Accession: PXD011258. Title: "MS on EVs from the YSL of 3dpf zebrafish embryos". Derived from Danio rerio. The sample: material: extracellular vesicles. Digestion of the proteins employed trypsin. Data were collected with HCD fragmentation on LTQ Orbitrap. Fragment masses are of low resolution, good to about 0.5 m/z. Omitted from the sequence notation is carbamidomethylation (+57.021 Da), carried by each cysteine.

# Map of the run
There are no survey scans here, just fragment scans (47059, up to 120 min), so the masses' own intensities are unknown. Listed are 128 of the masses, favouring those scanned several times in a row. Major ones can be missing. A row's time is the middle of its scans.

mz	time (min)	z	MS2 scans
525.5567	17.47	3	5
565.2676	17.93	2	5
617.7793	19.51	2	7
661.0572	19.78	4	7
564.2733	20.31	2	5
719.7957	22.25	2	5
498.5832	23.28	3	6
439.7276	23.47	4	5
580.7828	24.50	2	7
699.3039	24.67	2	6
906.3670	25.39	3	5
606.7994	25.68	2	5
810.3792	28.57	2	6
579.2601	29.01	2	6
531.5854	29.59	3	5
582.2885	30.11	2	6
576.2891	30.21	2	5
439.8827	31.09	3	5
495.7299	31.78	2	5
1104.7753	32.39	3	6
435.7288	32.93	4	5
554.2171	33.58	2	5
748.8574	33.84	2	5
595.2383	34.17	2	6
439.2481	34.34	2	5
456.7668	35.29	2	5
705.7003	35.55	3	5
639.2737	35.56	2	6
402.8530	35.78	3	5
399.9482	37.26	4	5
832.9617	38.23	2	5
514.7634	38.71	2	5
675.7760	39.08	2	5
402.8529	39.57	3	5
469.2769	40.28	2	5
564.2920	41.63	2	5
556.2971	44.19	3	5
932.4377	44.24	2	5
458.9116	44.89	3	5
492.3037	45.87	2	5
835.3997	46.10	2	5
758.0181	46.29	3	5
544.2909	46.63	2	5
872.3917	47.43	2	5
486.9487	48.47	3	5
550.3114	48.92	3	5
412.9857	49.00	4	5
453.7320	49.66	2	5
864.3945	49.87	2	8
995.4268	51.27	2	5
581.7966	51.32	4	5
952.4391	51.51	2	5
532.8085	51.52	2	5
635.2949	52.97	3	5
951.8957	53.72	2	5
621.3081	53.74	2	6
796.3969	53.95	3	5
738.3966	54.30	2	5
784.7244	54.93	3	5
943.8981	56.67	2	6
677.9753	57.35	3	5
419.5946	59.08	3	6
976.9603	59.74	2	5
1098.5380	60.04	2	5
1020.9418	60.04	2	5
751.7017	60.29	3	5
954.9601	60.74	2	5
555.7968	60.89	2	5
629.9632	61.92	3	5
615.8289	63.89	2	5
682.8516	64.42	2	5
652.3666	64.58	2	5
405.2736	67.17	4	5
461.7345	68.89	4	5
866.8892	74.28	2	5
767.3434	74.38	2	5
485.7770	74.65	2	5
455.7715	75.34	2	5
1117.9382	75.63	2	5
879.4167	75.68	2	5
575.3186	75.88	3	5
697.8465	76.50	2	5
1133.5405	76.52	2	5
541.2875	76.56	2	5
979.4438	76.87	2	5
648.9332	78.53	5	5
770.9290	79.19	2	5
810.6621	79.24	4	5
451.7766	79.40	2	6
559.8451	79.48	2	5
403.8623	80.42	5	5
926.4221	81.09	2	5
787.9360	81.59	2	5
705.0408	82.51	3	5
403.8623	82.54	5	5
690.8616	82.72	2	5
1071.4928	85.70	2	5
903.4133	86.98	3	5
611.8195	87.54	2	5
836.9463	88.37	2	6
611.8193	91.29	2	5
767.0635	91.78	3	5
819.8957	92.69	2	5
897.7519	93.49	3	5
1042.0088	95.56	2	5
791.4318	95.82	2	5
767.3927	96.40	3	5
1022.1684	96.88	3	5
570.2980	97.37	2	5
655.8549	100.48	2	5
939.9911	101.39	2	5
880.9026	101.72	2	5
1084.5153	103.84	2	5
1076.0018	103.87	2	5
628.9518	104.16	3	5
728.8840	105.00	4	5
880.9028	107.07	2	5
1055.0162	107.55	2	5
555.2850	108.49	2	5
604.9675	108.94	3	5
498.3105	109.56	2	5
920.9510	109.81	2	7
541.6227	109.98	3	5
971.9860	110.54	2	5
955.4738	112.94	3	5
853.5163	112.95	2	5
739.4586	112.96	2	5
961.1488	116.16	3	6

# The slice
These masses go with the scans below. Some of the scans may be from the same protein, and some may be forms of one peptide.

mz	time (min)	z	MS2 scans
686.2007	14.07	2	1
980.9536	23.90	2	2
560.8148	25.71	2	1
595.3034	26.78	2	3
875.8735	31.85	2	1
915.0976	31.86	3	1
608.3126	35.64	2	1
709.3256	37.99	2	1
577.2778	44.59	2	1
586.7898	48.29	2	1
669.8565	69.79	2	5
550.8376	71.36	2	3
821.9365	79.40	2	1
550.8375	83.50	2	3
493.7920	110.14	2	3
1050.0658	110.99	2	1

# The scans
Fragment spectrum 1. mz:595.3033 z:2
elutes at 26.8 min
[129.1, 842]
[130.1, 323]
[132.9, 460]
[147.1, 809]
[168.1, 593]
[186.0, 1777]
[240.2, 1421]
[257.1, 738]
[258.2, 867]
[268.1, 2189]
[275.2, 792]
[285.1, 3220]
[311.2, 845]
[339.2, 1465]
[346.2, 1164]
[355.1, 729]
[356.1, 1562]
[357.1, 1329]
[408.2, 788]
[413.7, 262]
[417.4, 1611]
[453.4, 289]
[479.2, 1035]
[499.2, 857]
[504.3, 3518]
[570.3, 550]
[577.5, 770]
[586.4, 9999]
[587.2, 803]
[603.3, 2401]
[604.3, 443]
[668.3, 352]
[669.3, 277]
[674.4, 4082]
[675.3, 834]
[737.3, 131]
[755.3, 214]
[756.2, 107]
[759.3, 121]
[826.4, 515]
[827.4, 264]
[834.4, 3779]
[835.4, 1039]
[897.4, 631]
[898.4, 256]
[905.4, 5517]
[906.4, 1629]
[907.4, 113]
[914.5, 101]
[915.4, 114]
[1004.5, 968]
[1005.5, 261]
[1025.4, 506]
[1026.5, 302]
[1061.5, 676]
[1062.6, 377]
Fragment annotation: 147.1: y1, 275.2: y2, 346.2: y3, 504.3: y5, 603.3: y6, 674.4: y7, 834.4: y8, 905.4: y9, 453.4: y9^2, 1004.5: y10, 1061.5: y11, 186.0: b2, 285.1: b3, 356.1: b4, 915.4: b10, 129.1: y1-H2O, 258.2: y2-NH3, 168.1: b2-H2O, 268.1: b3-NH3, 339.2: b4-NH3, 499.2: b5-NH3, 570.3: b6-NH3, 668.3: b7-H2O, 755.3: b8-H2O, 826.4: b9-H2O, 897.4: b10-H2O, 1025.4: b11-H2O, 417.4: y4 or y8^2, 586.4: precursor-H2O^2, 604.3: y6 13C, 675.3: y7 13C, 835.4: y8 13C, 906.4: y9 13C, 1005.5: y10 13C, 1062.6: y11 13C
Proposed peptide: QGVACAVSAAQK - near certain, 99%

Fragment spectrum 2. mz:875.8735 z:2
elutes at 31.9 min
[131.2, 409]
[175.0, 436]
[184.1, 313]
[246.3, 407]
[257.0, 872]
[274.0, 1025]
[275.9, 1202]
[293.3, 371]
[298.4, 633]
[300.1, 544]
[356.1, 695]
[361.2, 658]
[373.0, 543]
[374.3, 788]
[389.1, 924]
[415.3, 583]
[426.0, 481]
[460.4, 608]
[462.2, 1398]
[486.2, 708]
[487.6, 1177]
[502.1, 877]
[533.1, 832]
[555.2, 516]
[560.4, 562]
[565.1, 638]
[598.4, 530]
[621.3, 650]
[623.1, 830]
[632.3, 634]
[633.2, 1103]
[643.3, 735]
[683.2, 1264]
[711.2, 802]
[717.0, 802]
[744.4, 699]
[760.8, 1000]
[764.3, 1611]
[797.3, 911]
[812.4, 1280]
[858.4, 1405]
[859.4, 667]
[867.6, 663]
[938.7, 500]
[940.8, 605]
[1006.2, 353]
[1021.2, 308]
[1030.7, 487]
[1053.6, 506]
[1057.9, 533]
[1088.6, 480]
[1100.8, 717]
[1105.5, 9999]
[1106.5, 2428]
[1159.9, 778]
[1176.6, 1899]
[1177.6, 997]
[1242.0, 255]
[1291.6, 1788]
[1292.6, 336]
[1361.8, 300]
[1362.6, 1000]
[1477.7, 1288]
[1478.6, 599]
Fragment annotation: 175.0: y1, 764.3: y6, 1105.5: y9, 1176.6: y10, 1291.6: y11, 1362.6: y12, 1477.7: y13, 274.0: b2, 389.1: b3, 257.0: b2-NH3, 361.2: a3, 1106.5: y9 13C, 1177.6: y10 13C, 1292.6: y11 13C, 1478.6: y13 13C
Proposed peptide: ICDADAPEDQCTVTR - near certain, 99%

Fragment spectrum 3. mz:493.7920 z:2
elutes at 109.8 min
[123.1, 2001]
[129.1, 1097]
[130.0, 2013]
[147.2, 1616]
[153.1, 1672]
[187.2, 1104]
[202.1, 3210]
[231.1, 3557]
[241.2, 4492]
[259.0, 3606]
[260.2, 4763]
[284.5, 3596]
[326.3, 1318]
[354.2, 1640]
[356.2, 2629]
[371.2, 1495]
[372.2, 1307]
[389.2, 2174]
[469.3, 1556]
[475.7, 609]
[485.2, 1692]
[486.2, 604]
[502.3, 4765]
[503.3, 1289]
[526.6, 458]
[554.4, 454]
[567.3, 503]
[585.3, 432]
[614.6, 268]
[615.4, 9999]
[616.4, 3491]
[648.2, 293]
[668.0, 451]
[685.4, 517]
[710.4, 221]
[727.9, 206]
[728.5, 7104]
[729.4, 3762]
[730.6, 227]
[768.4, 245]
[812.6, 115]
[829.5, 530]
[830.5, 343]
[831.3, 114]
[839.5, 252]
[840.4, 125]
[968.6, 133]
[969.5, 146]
Fragment annotation: 147.2: y1, 260.2: y2, 615.4: y5, 728.5: y6, 259.0: b2, 372.2: b3, 129.1: y1-H2O, 130.0: y1-NH3, 356.2: y3-NH3, 469.3: y4-NH3, 241.2: b2-H2O, 354.2: b3-H2O, 231.1: a2, 616.4: y5 13C, 729.4: y6 13C
Proposed peptide: (+42.01)-TDIELLLK - likely, 80% or something unlisted - long shot, 20%

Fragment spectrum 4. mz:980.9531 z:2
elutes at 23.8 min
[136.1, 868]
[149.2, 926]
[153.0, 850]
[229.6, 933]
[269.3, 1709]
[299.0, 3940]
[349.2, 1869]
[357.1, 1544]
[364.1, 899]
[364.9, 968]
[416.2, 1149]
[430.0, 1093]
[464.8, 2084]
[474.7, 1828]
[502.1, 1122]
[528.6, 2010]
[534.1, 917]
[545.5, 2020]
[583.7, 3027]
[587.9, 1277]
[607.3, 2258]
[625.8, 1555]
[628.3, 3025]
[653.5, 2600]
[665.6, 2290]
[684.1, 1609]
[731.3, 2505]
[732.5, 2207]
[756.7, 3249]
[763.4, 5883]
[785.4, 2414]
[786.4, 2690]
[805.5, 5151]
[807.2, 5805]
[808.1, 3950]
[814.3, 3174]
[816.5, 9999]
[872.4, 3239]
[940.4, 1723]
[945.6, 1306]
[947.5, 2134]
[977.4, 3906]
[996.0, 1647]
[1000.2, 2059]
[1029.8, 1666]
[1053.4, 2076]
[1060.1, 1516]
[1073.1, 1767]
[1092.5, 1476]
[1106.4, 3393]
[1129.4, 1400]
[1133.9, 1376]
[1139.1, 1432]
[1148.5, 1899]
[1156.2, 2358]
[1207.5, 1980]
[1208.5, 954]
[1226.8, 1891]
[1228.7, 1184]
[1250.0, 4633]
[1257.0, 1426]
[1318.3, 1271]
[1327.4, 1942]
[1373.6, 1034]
Fragment annotation: 349.2: y3, 607.3: y5, 805.5: y7, 977.4: y9, 1106.4: y10, 1207.5: y11, 732.5: y13^2, 816.5: y15^2, 945.6: y17^2, 1208.5: y11 13C
Proposed peptide: AEEPAQQTETAPTEETTK - near certain, 99%

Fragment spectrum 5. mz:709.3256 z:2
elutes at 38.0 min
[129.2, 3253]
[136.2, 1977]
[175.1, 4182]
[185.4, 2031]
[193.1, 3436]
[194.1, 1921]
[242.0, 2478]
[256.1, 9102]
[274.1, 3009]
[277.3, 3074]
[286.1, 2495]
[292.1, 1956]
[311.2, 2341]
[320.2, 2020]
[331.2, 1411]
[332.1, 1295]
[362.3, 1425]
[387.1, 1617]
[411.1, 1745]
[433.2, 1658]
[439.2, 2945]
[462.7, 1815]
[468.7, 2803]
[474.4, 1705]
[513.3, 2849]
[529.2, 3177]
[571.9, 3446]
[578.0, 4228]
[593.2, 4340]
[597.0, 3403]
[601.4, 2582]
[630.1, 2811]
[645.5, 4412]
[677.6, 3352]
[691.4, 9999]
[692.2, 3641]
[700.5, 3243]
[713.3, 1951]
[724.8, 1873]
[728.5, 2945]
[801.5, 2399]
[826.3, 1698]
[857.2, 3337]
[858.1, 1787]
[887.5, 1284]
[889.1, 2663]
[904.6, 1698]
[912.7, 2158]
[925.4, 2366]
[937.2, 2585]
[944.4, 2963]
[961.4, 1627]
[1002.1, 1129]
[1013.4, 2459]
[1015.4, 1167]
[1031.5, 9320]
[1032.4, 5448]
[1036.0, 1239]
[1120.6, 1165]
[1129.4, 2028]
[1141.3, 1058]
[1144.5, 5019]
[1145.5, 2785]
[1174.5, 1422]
Fragment annotation: 728.5: y6, 857.2: y7, 944.4: y8, 1031.5: y9, 1144.5: y10, 274.1: b3, 387.1: b4, 474.4: b5, 1013.4: y9-H2O, 256.1: b3-H2O, 175.1: y1 or b2, 700.5: precursor-H2O^2, 136.2: Y immonium, 858.1: y7 13C, 1032.4: y9 13C, 1145.5: y10 13C
Proposed peptide: SSVLSSEYSSTDR - near certain, 99%

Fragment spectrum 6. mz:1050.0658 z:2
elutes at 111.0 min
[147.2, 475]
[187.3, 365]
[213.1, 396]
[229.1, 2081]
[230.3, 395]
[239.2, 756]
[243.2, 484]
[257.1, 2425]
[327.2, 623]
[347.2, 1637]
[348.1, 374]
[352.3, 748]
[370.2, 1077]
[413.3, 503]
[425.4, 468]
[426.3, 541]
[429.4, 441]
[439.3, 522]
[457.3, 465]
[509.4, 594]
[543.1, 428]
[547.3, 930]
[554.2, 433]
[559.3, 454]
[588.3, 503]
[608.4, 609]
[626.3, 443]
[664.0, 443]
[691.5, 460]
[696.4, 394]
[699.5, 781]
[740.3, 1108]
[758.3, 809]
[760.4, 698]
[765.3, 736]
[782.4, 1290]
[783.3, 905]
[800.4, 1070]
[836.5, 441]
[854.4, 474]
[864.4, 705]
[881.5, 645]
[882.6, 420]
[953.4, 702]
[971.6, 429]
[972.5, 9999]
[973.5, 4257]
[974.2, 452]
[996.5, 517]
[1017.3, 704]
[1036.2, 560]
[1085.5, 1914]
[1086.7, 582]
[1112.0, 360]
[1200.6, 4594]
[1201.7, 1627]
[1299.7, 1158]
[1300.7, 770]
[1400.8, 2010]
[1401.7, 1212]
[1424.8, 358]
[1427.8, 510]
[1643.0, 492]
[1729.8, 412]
Fragment annotation: 147.2: y1, 347.2: y3, 547.3: y5, 760.4: y7, 972.5: y9, 1085.5: y10, 1200.6: y11, 1299.7: y12, 1400.8: y13, 1643.0: y15, 1729.8: y16, 257.1: b2, 370.2: b3, 457.3: b4, 699.5: b6, 800.4: b7, 243.2: y2-NH3, 239.2: b2-H2O, 352.3: b3-H2O, 439.3: b4-H2O, 554.2: b5-NH3, 782.4: b7-H2O, 881.5: b8-H2O, 996.5: b9-H2O, 229.1: a2, 882.6: b8-H2O 13C, 973.5: y9 13C, 1201.7: y11 13C, 1300.7: y12 13C, 1401.7: y13 13C
Proposed peptide: (+42.01)-TILSNQTVDIPDNVTVSLK - likely, 65% or something unlisted - long shot, 35%

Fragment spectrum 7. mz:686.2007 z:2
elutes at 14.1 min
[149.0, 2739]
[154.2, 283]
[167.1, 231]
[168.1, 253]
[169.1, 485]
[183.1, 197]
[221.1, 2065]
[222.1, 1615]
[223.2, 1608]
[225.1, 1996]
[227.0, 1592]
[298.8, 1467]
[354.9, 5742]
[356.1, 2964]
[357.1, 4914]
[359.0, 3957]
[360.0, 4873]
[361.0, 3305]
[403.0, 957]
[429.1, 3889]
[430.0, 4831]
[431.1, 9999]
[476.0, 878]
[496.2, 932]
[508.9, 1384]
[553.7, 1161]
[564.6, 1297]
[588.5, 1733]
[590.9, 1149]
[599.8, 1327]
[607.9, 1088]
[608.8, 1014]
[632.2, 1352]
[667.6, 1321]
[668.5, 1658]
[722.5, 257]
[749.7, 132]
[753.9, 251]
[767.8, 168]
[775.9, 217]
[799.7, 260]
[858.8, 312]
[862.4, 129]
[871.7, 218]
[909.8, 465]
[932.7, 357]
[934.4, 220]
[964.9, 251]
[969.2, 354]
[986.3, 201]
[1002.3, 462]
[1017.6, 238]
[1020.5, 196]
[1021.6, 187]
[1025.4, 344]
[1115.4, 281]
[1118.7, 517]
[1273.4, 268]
Fragment annotation: no ion series assigned
Proposed peptide: unknown

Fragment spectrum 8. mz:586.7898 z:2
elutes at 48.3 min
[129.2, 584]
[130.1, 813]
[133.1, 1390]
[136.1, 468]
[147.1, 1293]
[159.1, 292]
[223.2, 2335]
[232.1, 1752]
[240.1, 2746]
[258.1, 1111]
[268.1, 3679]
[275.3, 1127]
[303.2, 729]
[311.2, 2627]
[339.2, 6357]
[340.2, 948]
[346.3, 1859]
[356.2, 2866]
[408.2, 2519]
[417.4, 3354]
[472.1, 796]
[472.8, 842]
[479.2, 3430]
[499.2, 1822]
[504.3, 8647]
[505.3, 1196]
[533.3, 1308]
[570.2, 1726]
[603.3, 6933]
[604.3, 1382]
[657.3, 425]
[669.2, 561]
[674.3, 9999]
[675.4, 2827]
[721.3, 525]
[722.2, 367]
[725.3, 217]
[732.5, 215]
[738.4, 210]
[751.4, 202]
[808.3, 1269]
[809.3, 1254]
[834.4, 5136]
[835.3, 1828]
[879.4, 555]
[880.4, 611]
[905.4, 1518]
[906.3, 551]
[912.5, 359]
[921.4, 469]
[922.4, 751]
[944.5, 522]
Compared with scan 1, the neutral mass is about 17.03 Da lighter. Shared peaks include that scan's y1, y2, y3, y5, y6, y7, y8 and y9. Moved by the same mass: scan 1's b3 to 268.1, b4 to 339.2.
Fragment annotation: 147.1: y1, 275.3: y2, 346.3: y3, 504.3: y5, 603.3: y6, 674.3: y7, 834.4: y8, 905.4: y9, 268.1: b3, 339.2: b4, 499.2: b5, 570.2: b6, 669.2: b7, 129.2: y1-H2O, 130.1: y1-NH3, 258.1: y2-NH3, 657.3: y7-NH3, 738.4: b8-H2O, 880.4: b10-H2O, 240.1: a3, 311.2: a4, 417.4: y4 or y8^2, 505.3: y5 13C, 604.3: y6 13C, 675.4: y7 13C, 835.3: y8 13C, 906.3: y9 13C
Proposed peptide: (-17.03)-QGVACAVSAAQK - near certain, 99%

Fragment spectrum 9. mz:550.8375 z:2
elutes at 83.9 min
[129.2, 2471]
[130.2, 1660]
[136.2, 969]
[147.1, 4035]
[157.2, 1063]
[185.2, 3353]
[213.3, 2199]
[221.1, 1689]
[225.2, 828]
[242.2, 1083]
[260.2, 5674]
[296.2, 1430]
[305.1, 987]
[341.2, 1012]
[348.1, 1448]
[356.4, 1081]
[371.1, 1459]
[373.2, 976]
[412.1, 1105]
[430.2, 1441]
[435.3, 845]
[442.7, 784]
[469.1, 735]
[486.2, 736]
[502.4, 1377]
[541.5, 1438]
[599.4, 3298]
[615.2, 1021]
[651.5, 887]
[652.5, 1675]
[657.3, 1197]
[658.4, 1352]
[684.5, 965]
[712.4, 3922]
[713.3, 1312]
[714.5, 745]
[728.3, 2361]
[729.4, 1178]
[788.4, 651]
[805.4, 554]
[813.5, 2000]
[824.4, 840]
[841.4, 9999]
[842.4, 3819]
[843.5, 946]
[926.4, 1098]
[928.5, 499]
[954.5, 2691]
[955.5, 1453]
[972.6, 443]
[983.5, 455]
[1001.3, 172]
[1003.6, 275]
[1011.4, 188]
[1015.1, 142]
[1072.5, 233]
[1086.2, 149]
Fragment annotation: 147.1: y1, 260.2: y2, 843.5: y7, 486.2: b4, 615.2: b5, 728.3: b6, 841.4: b7, 954.5: b8, 242.2: y2-H2O, 469.1: b4-NH3, 824.4: b7-NH3, 129.2: a1 or y1-H2O, 373.2: y3 or b3, 729.4: b6 13C, 842.4: b7 13C, 955.5: b8 13C
Proposed peptide: RTDIELLLK - very likely, 85% or RTDILELLK - long shot, 5%

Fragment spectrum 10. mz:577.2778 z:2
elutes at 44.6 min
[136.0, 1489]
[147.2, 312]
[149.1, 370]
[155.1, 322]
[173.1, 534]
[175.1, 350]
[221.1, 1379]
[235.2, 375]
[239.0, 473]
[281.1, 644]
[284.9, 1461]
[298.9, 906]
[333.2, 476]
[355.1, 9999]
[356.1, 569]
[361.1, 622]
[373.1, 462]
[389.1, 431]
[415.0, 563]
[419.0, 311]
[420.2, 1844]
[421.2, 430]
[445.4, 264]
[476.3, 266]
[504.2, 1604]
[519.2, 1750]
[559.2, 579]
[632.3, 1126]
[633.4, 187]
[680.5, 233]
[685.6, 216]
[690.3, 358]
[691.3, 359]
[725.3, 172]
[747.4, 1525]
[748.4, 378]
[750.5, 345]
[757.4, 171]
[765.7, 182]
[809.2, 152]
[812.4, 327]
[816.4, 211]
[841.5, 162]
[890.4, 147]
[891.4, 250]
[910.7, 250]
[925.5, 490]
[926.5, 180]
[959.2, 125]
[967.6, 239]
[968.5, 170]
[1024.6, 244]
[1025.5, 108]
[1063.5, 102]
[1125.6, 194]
Fragment annotation: 175.1: y1, 333.2: y3, 420.2: y4, 519.2: y5, 632.3: y6, 747.4: y7, 967.6: y9, 1024.6: y10, 389.1: b4-H2O, 504.2: b5-H2O, 136.0: Y immonium, 421.2: y4 13C, 633.4: y6 13C, 748.4: y7 13C, 968.5: y9 13C, 1025.5: y10 13C
Proposed peptide: EGGYDLVSGTR - near certain, 99%

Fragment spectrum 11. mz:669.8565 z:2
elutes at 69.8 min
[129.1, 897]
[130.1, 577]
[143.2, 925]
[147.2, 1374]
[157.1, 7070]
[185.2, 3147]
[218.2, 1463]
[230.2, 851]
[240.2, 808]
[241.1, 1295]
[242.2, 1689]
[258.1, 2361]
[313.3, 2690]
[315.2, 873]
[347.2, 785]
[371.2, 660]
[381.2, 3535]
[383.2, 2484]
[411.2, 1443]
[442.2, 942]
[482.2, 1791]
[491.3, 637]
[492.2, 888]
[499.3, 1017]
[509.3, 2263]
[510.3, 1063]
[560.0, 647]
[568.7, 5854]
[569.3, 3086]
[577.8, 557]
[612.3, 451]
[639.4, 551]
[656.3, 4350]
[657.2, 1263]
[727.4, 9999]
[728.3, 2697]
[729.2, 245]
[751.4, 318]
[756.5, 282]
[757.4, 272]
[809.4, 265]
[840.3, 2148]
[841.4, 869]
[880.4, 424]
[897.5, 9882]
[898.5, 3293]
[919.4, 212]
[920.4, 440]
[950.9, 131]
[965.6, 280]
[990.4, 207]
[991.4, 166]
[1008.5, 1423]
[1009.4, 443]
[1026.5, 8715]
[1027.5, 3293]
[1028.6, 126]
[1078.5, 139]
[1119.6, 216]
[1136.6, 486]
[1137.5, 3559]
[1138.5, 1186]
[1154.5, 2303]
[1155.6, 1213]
Fragment annotation: 147.2: y1, 218.2: y2, 381.2: y3, 509.3: y4, 656.3: y5, 727.4: y6, 840.3: y7, 897.5: y8, 1026.5: y9, 1154.5: y10, 577.8: y10^2, 185.2: b2, 313.3: b3, 442.2: b4, 499.3: b5, 612.3: b6, 129.1: y1-H2O, 491.3: y4-H2O, 492.2: y4-NH3, 639.4: y5-NH3, 880.4: y8-NH3, 1008.5: y9-H2O, 1136.6: y10-H2O, 482.2: b5-NH3, 157.1: a2, 657.2: y5 13C, 728.3: y6 13C, 841.4: y7 13C, 898.5: y8 13C, 1027.5: y9 13C, 1155.6: y10 13C
Proposed peptide: ALQEGIAFQYAK - very likely, 90%

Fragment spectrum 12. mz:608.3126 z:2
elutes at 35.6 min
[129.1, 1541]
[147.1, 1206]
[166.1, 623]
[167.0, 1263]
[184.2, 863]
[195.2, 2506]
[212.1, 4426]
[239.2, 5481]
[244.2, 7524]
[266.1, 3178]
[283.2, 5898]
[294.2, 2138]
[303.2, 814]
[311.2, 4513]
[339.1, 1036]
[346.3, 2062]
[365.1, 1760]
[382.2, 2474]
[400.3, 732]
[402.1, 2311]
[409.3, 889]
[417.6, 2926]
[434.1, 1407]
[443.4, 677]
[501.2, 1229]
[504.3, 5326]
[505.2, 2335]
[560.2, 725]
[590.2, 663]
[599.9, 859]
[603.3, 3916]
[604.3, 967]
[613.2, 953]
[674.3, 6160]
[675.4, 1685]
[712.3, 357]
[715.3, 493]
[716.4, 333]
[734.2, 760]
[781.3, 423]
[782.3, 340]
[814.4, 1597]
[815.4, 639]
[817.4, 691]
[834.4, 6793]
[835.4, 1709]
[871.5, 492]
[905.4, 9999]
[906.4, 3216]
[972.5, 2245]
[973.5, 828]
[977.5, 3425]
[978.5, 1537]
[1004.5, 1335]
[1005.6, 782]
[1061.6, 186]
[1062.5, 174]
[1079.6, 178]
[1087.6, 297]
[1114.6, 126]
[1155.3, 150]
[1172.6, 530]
Compared with scan 1, this peptide measures about 26.02 Da heavier. Recurring here: scan 1's y3, y5, y6, y7, y8, y9, y10 and y11. Shifted by that mass: that scan's b2 to 212.1, b3 to 311.2, b4 to 382.2.
Fragment annotation: 147.1: y1, 346.3: y3, 504.3: y5, 603.3: y6, 674.3: y7, 834.4: y8, 905.4: y9, 1004.5: y10, 1061.6: y11, 212.1: b2, 311.2: b3, 382.2: b4, 613.2: b6, 712.3: b7, 129.1: y1-H2O, 400.3: y4-NH3, 817.4: y8-NH3, 195.2: b2-NH3, 294.2: b3-NH3, 365.1: b4-NH3, 781.3: b8-H2O, 184.2: a2, 283.2: a3, 505.2: y5 13C, 604.3: y6 13C, 675.4: y7 13C, 835.4: y8 13C, 906.4: y9 13C, 1005.6: y10 13C
Proposed peptide: (+26.02)-QGVACAVSAAQK - very likely, 85% or something unlisted - long shot, 15%

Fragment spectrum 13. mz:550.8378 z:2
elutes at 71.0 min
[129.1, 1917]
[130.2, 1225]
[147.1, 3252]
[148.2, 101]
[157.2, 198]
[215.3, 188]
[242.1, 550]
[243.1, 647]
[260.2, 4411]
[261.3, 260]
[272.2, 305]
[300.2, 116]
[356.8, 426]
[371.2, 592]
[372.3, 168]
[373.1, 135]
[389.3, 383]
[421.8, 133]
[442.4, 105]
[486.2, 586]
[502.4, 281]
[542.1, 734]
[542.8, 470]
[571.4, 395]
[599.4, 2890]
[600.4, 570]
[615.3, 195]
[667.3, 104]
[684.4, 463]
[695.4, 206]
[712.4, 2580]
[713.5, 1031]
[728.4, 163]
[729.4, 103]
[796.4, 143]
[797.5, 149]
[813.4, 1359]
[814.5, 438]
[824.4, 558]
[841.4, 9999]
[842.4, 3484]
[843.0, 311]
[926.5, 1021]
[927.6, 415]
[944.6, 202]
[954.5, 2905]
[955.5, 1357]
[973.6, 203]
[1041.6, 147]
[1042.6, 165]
The same precursor as scan 9, but 13 min earlier. The peaks in common include scan 9's b7, b8, y1 and y2.
Fragment annotation: 147.1: y1, 260.2: y2, 944.6: y8, 841.4: b7, 954.5: b8, 242.1: y2-H2O, 243.1: y2-NH3, 824.4: b7-NH3, 813.4: a7, 129.1: a1 or y1-H2O, 926.5: y8-H2O or a8, 842.4: b7 13C, 955.5: b8 13C
Proposed peptide: RTDIELLLK - very likely, 85% or something unlisted - long shot, 15%

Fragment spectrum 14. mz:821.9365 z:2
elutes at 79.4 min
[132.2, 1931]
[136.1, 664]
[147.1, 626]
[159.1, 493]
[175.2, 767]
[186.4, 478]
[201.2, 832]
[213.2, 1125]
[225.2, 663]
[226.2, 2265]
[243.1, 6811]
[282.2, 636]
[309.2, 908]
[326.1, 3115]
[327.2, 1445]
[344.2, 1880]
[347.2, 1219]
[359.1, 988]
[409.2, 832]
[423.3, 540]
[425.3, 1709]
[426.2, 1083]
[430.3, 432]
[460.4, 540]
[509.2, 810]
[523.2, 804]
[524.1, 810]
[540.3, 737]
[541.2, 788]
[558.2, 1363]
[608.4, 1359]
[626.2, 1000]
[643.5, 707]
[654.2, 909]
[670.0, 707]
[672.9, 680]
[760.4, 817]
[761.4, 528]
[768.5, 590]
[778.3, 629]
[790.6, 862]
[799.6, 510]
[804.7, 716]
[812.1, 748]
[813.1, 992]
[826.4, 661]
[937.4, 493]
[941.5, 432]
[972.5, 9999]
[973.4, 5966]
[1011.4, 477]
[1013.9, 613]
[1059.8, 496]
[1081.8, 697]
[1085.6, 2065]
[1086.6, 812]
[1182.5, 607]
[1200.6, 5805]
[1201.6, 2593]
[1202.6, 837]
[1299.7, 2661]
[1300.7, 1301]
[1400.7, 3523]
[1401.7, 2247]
Fragment annotation: 147.1: y1, 347.2: y3, 760.4: y7, 972.5: y9, 1085.6: y10, 1200.6: y11, 1299.7: y12, 1400.7: y13, 243.1: b2, 344.2: b3, 558.2: b5, 768.5: b7, 226.2: b2-NH3, 326.1: b3-H2O, 425.3: b4-H2O, 540.3: b5-H2O, 541.2: b5-NH3, 654.2: b6-NH3, 813.1: precursor-H2O^2, 973.4: y9 13C, 1086.6: y10 13C, 1201.6: y11 13C, 1300.7: y12 13C, 1401.7: y13 13C
Proposed peptide: NQTVDIPDNVTVSLK - near certain, 99%

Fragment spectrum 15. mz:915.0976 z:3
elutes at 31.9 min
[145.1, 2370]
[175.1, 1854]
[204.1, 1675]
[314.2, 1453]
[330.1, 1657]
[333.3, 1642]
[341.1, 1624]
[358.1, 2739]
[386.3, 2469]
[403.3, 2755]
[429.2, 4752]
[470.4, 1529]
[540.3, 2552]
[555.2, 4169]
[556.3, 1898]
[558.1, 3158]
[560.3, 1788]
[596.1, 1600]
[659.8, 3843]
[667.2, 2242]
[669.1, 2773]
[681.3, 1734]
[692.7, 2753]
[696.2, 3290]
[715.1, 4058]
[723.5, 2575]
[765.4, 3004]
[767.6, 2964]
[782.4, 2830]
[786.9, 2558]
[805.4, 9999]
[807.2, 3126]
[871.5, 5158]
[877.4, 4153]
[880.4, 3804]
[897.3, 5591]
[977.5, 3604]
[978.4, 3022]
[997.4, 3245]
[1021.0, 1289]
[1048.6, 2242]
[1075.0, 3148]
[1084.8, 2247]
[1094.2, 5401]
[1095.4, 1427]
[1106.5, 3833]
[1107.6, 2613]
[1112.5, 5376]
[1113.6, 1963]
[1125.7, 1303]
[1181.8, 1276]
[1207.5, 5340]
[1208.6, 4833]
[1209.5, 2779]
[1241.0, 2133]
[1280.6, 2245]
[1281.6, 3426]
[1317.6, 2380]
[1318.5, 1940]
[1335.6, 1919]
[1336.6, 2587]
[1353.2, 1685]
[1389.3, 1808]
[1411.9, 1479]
Relative to scan 4, the neutral mass is about 782.38 Da heavier. The peaks in common include scan 4's y7, y9, y10 and y11.
Fragment annotation: 175.1: y3^2, 805.4: y7, 403.3: y7^2, 977.5: y9, 1106.5: y10, 1207.5: y11, 1335.6: y12, 358.1: b3, 429.2: b4, 1112.5: b10, 1280.6: b12, 1317.6: y12-H2O, 765.4: b7-H2O, 723.5: y13-H2O^2 or y20-H2O^3, 1107.6: y10 13C, 1113.6: b10 13C, 1208.6: y11 13C, 1318.5: y12-H2O 13C
Proposed peptide: VEEAEPKAEEPAQQTETAPTEETTK - near certain, 99%

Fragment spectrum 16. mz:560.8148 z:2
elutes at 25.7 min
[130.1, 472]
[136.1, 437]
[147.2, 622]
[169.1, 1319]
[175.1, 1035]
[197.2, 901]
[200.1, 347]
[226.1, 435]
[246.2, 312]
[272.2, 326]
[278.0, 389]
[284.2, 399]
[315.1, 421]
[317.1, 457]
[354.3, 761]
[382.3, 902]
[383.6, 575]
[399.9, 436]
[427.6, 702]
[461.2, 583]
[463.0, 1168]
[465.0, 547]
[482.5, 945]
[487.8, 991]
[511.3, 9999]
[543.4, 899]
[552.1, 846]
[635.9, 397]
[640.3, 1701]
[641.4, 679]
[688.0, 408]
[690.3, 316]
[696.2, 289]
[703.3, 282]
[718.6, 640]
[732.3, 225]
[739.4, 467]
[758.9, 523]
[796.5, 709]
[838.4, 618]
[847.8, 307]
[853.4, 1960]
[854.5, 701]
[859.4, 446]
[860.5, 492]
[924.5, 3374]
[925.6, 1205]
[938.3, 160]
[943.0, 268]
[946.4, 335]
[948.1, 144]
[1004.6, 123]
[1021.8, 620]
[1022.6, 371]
Fragment annotation: 175.1: y1, 482.5: y4, 640.3: y6, 739.4: y7, 796.5: y8, 853.4: y9, 924.5: y10, 463.0: y10^2, 1021.8: y11, 511.3: y11^2, 197.2: b2, 382.3: b5, 946.4: b11, 1004.6: y11-NH3, 169.1: a2, 354.3: a5, 552.1: precursor-H2O^2, 641.4: y6 13C, 854.5: y9 13C, 925.6: y10 13C, 1022.6: y11 13C
Proposed peptide: VPAGGVSAVAHR - near certain, 99%

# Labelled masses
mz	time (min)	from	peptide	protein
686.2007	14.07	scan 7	unassigned	-
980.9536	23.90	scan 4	AEEPAQQTETAPTEETTK	marcksl1a
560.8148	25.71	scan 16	VPAGGVSAVAHR	gde1
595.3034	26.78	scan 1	QGVACAVSAAQK	rpl9
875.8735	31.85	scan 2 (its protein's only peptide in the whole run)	ICDADAPEDQCTVTR	lmbrd1 (rests on one peptide)
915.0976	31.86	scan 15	VEEAEPKAEEPAQQTETAPTEETTK	marcksl1a
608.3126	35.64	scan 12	(+26.02)-QGVACAVSAAQK	rpl9
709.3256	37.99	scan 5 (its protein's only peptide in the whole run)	SSVLSSEYSSTDR	elapor1 (rests on one peptide)
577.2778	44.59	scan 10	EGGYDLVSGTR	dpm1
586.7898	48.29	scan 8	(-17.03)-QGVACAVSAAQK	rpl9
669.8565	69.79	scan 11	ALQEGIAFQYAK	a variant or close relative of vtg1
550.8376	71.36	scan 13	RTDIELLLK	rimbp2a
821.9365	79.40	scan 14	NQTVDIPDNVTVSLK	rpl9
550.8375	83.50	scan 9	RTDIELLLK	rimbp2a
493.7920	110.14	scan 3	(+42.01)-TDIELLLK (uncertain)	rimbp2a, if the peptide is right
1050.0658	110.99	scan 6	(+42.01)-TILSNQTVDIPDNVTVSLK (uncertain)	rpl9, if the peptide is right

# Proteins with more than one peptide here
- Scans 1, 8, 12 and 14: 2 peptides of Large ribosomal subunit protein uL6 (rpl9, Q6DRM3). These scans cover residues 7-21 and 130-141 of its 193 residues. Scan 6 may belong here too.
- Scans 4 and 15: 2 peptides of MARCKS-related protein 1-A (marcksl1a, Q6PD99). These scans cover residues 165-189 of its 213 residues.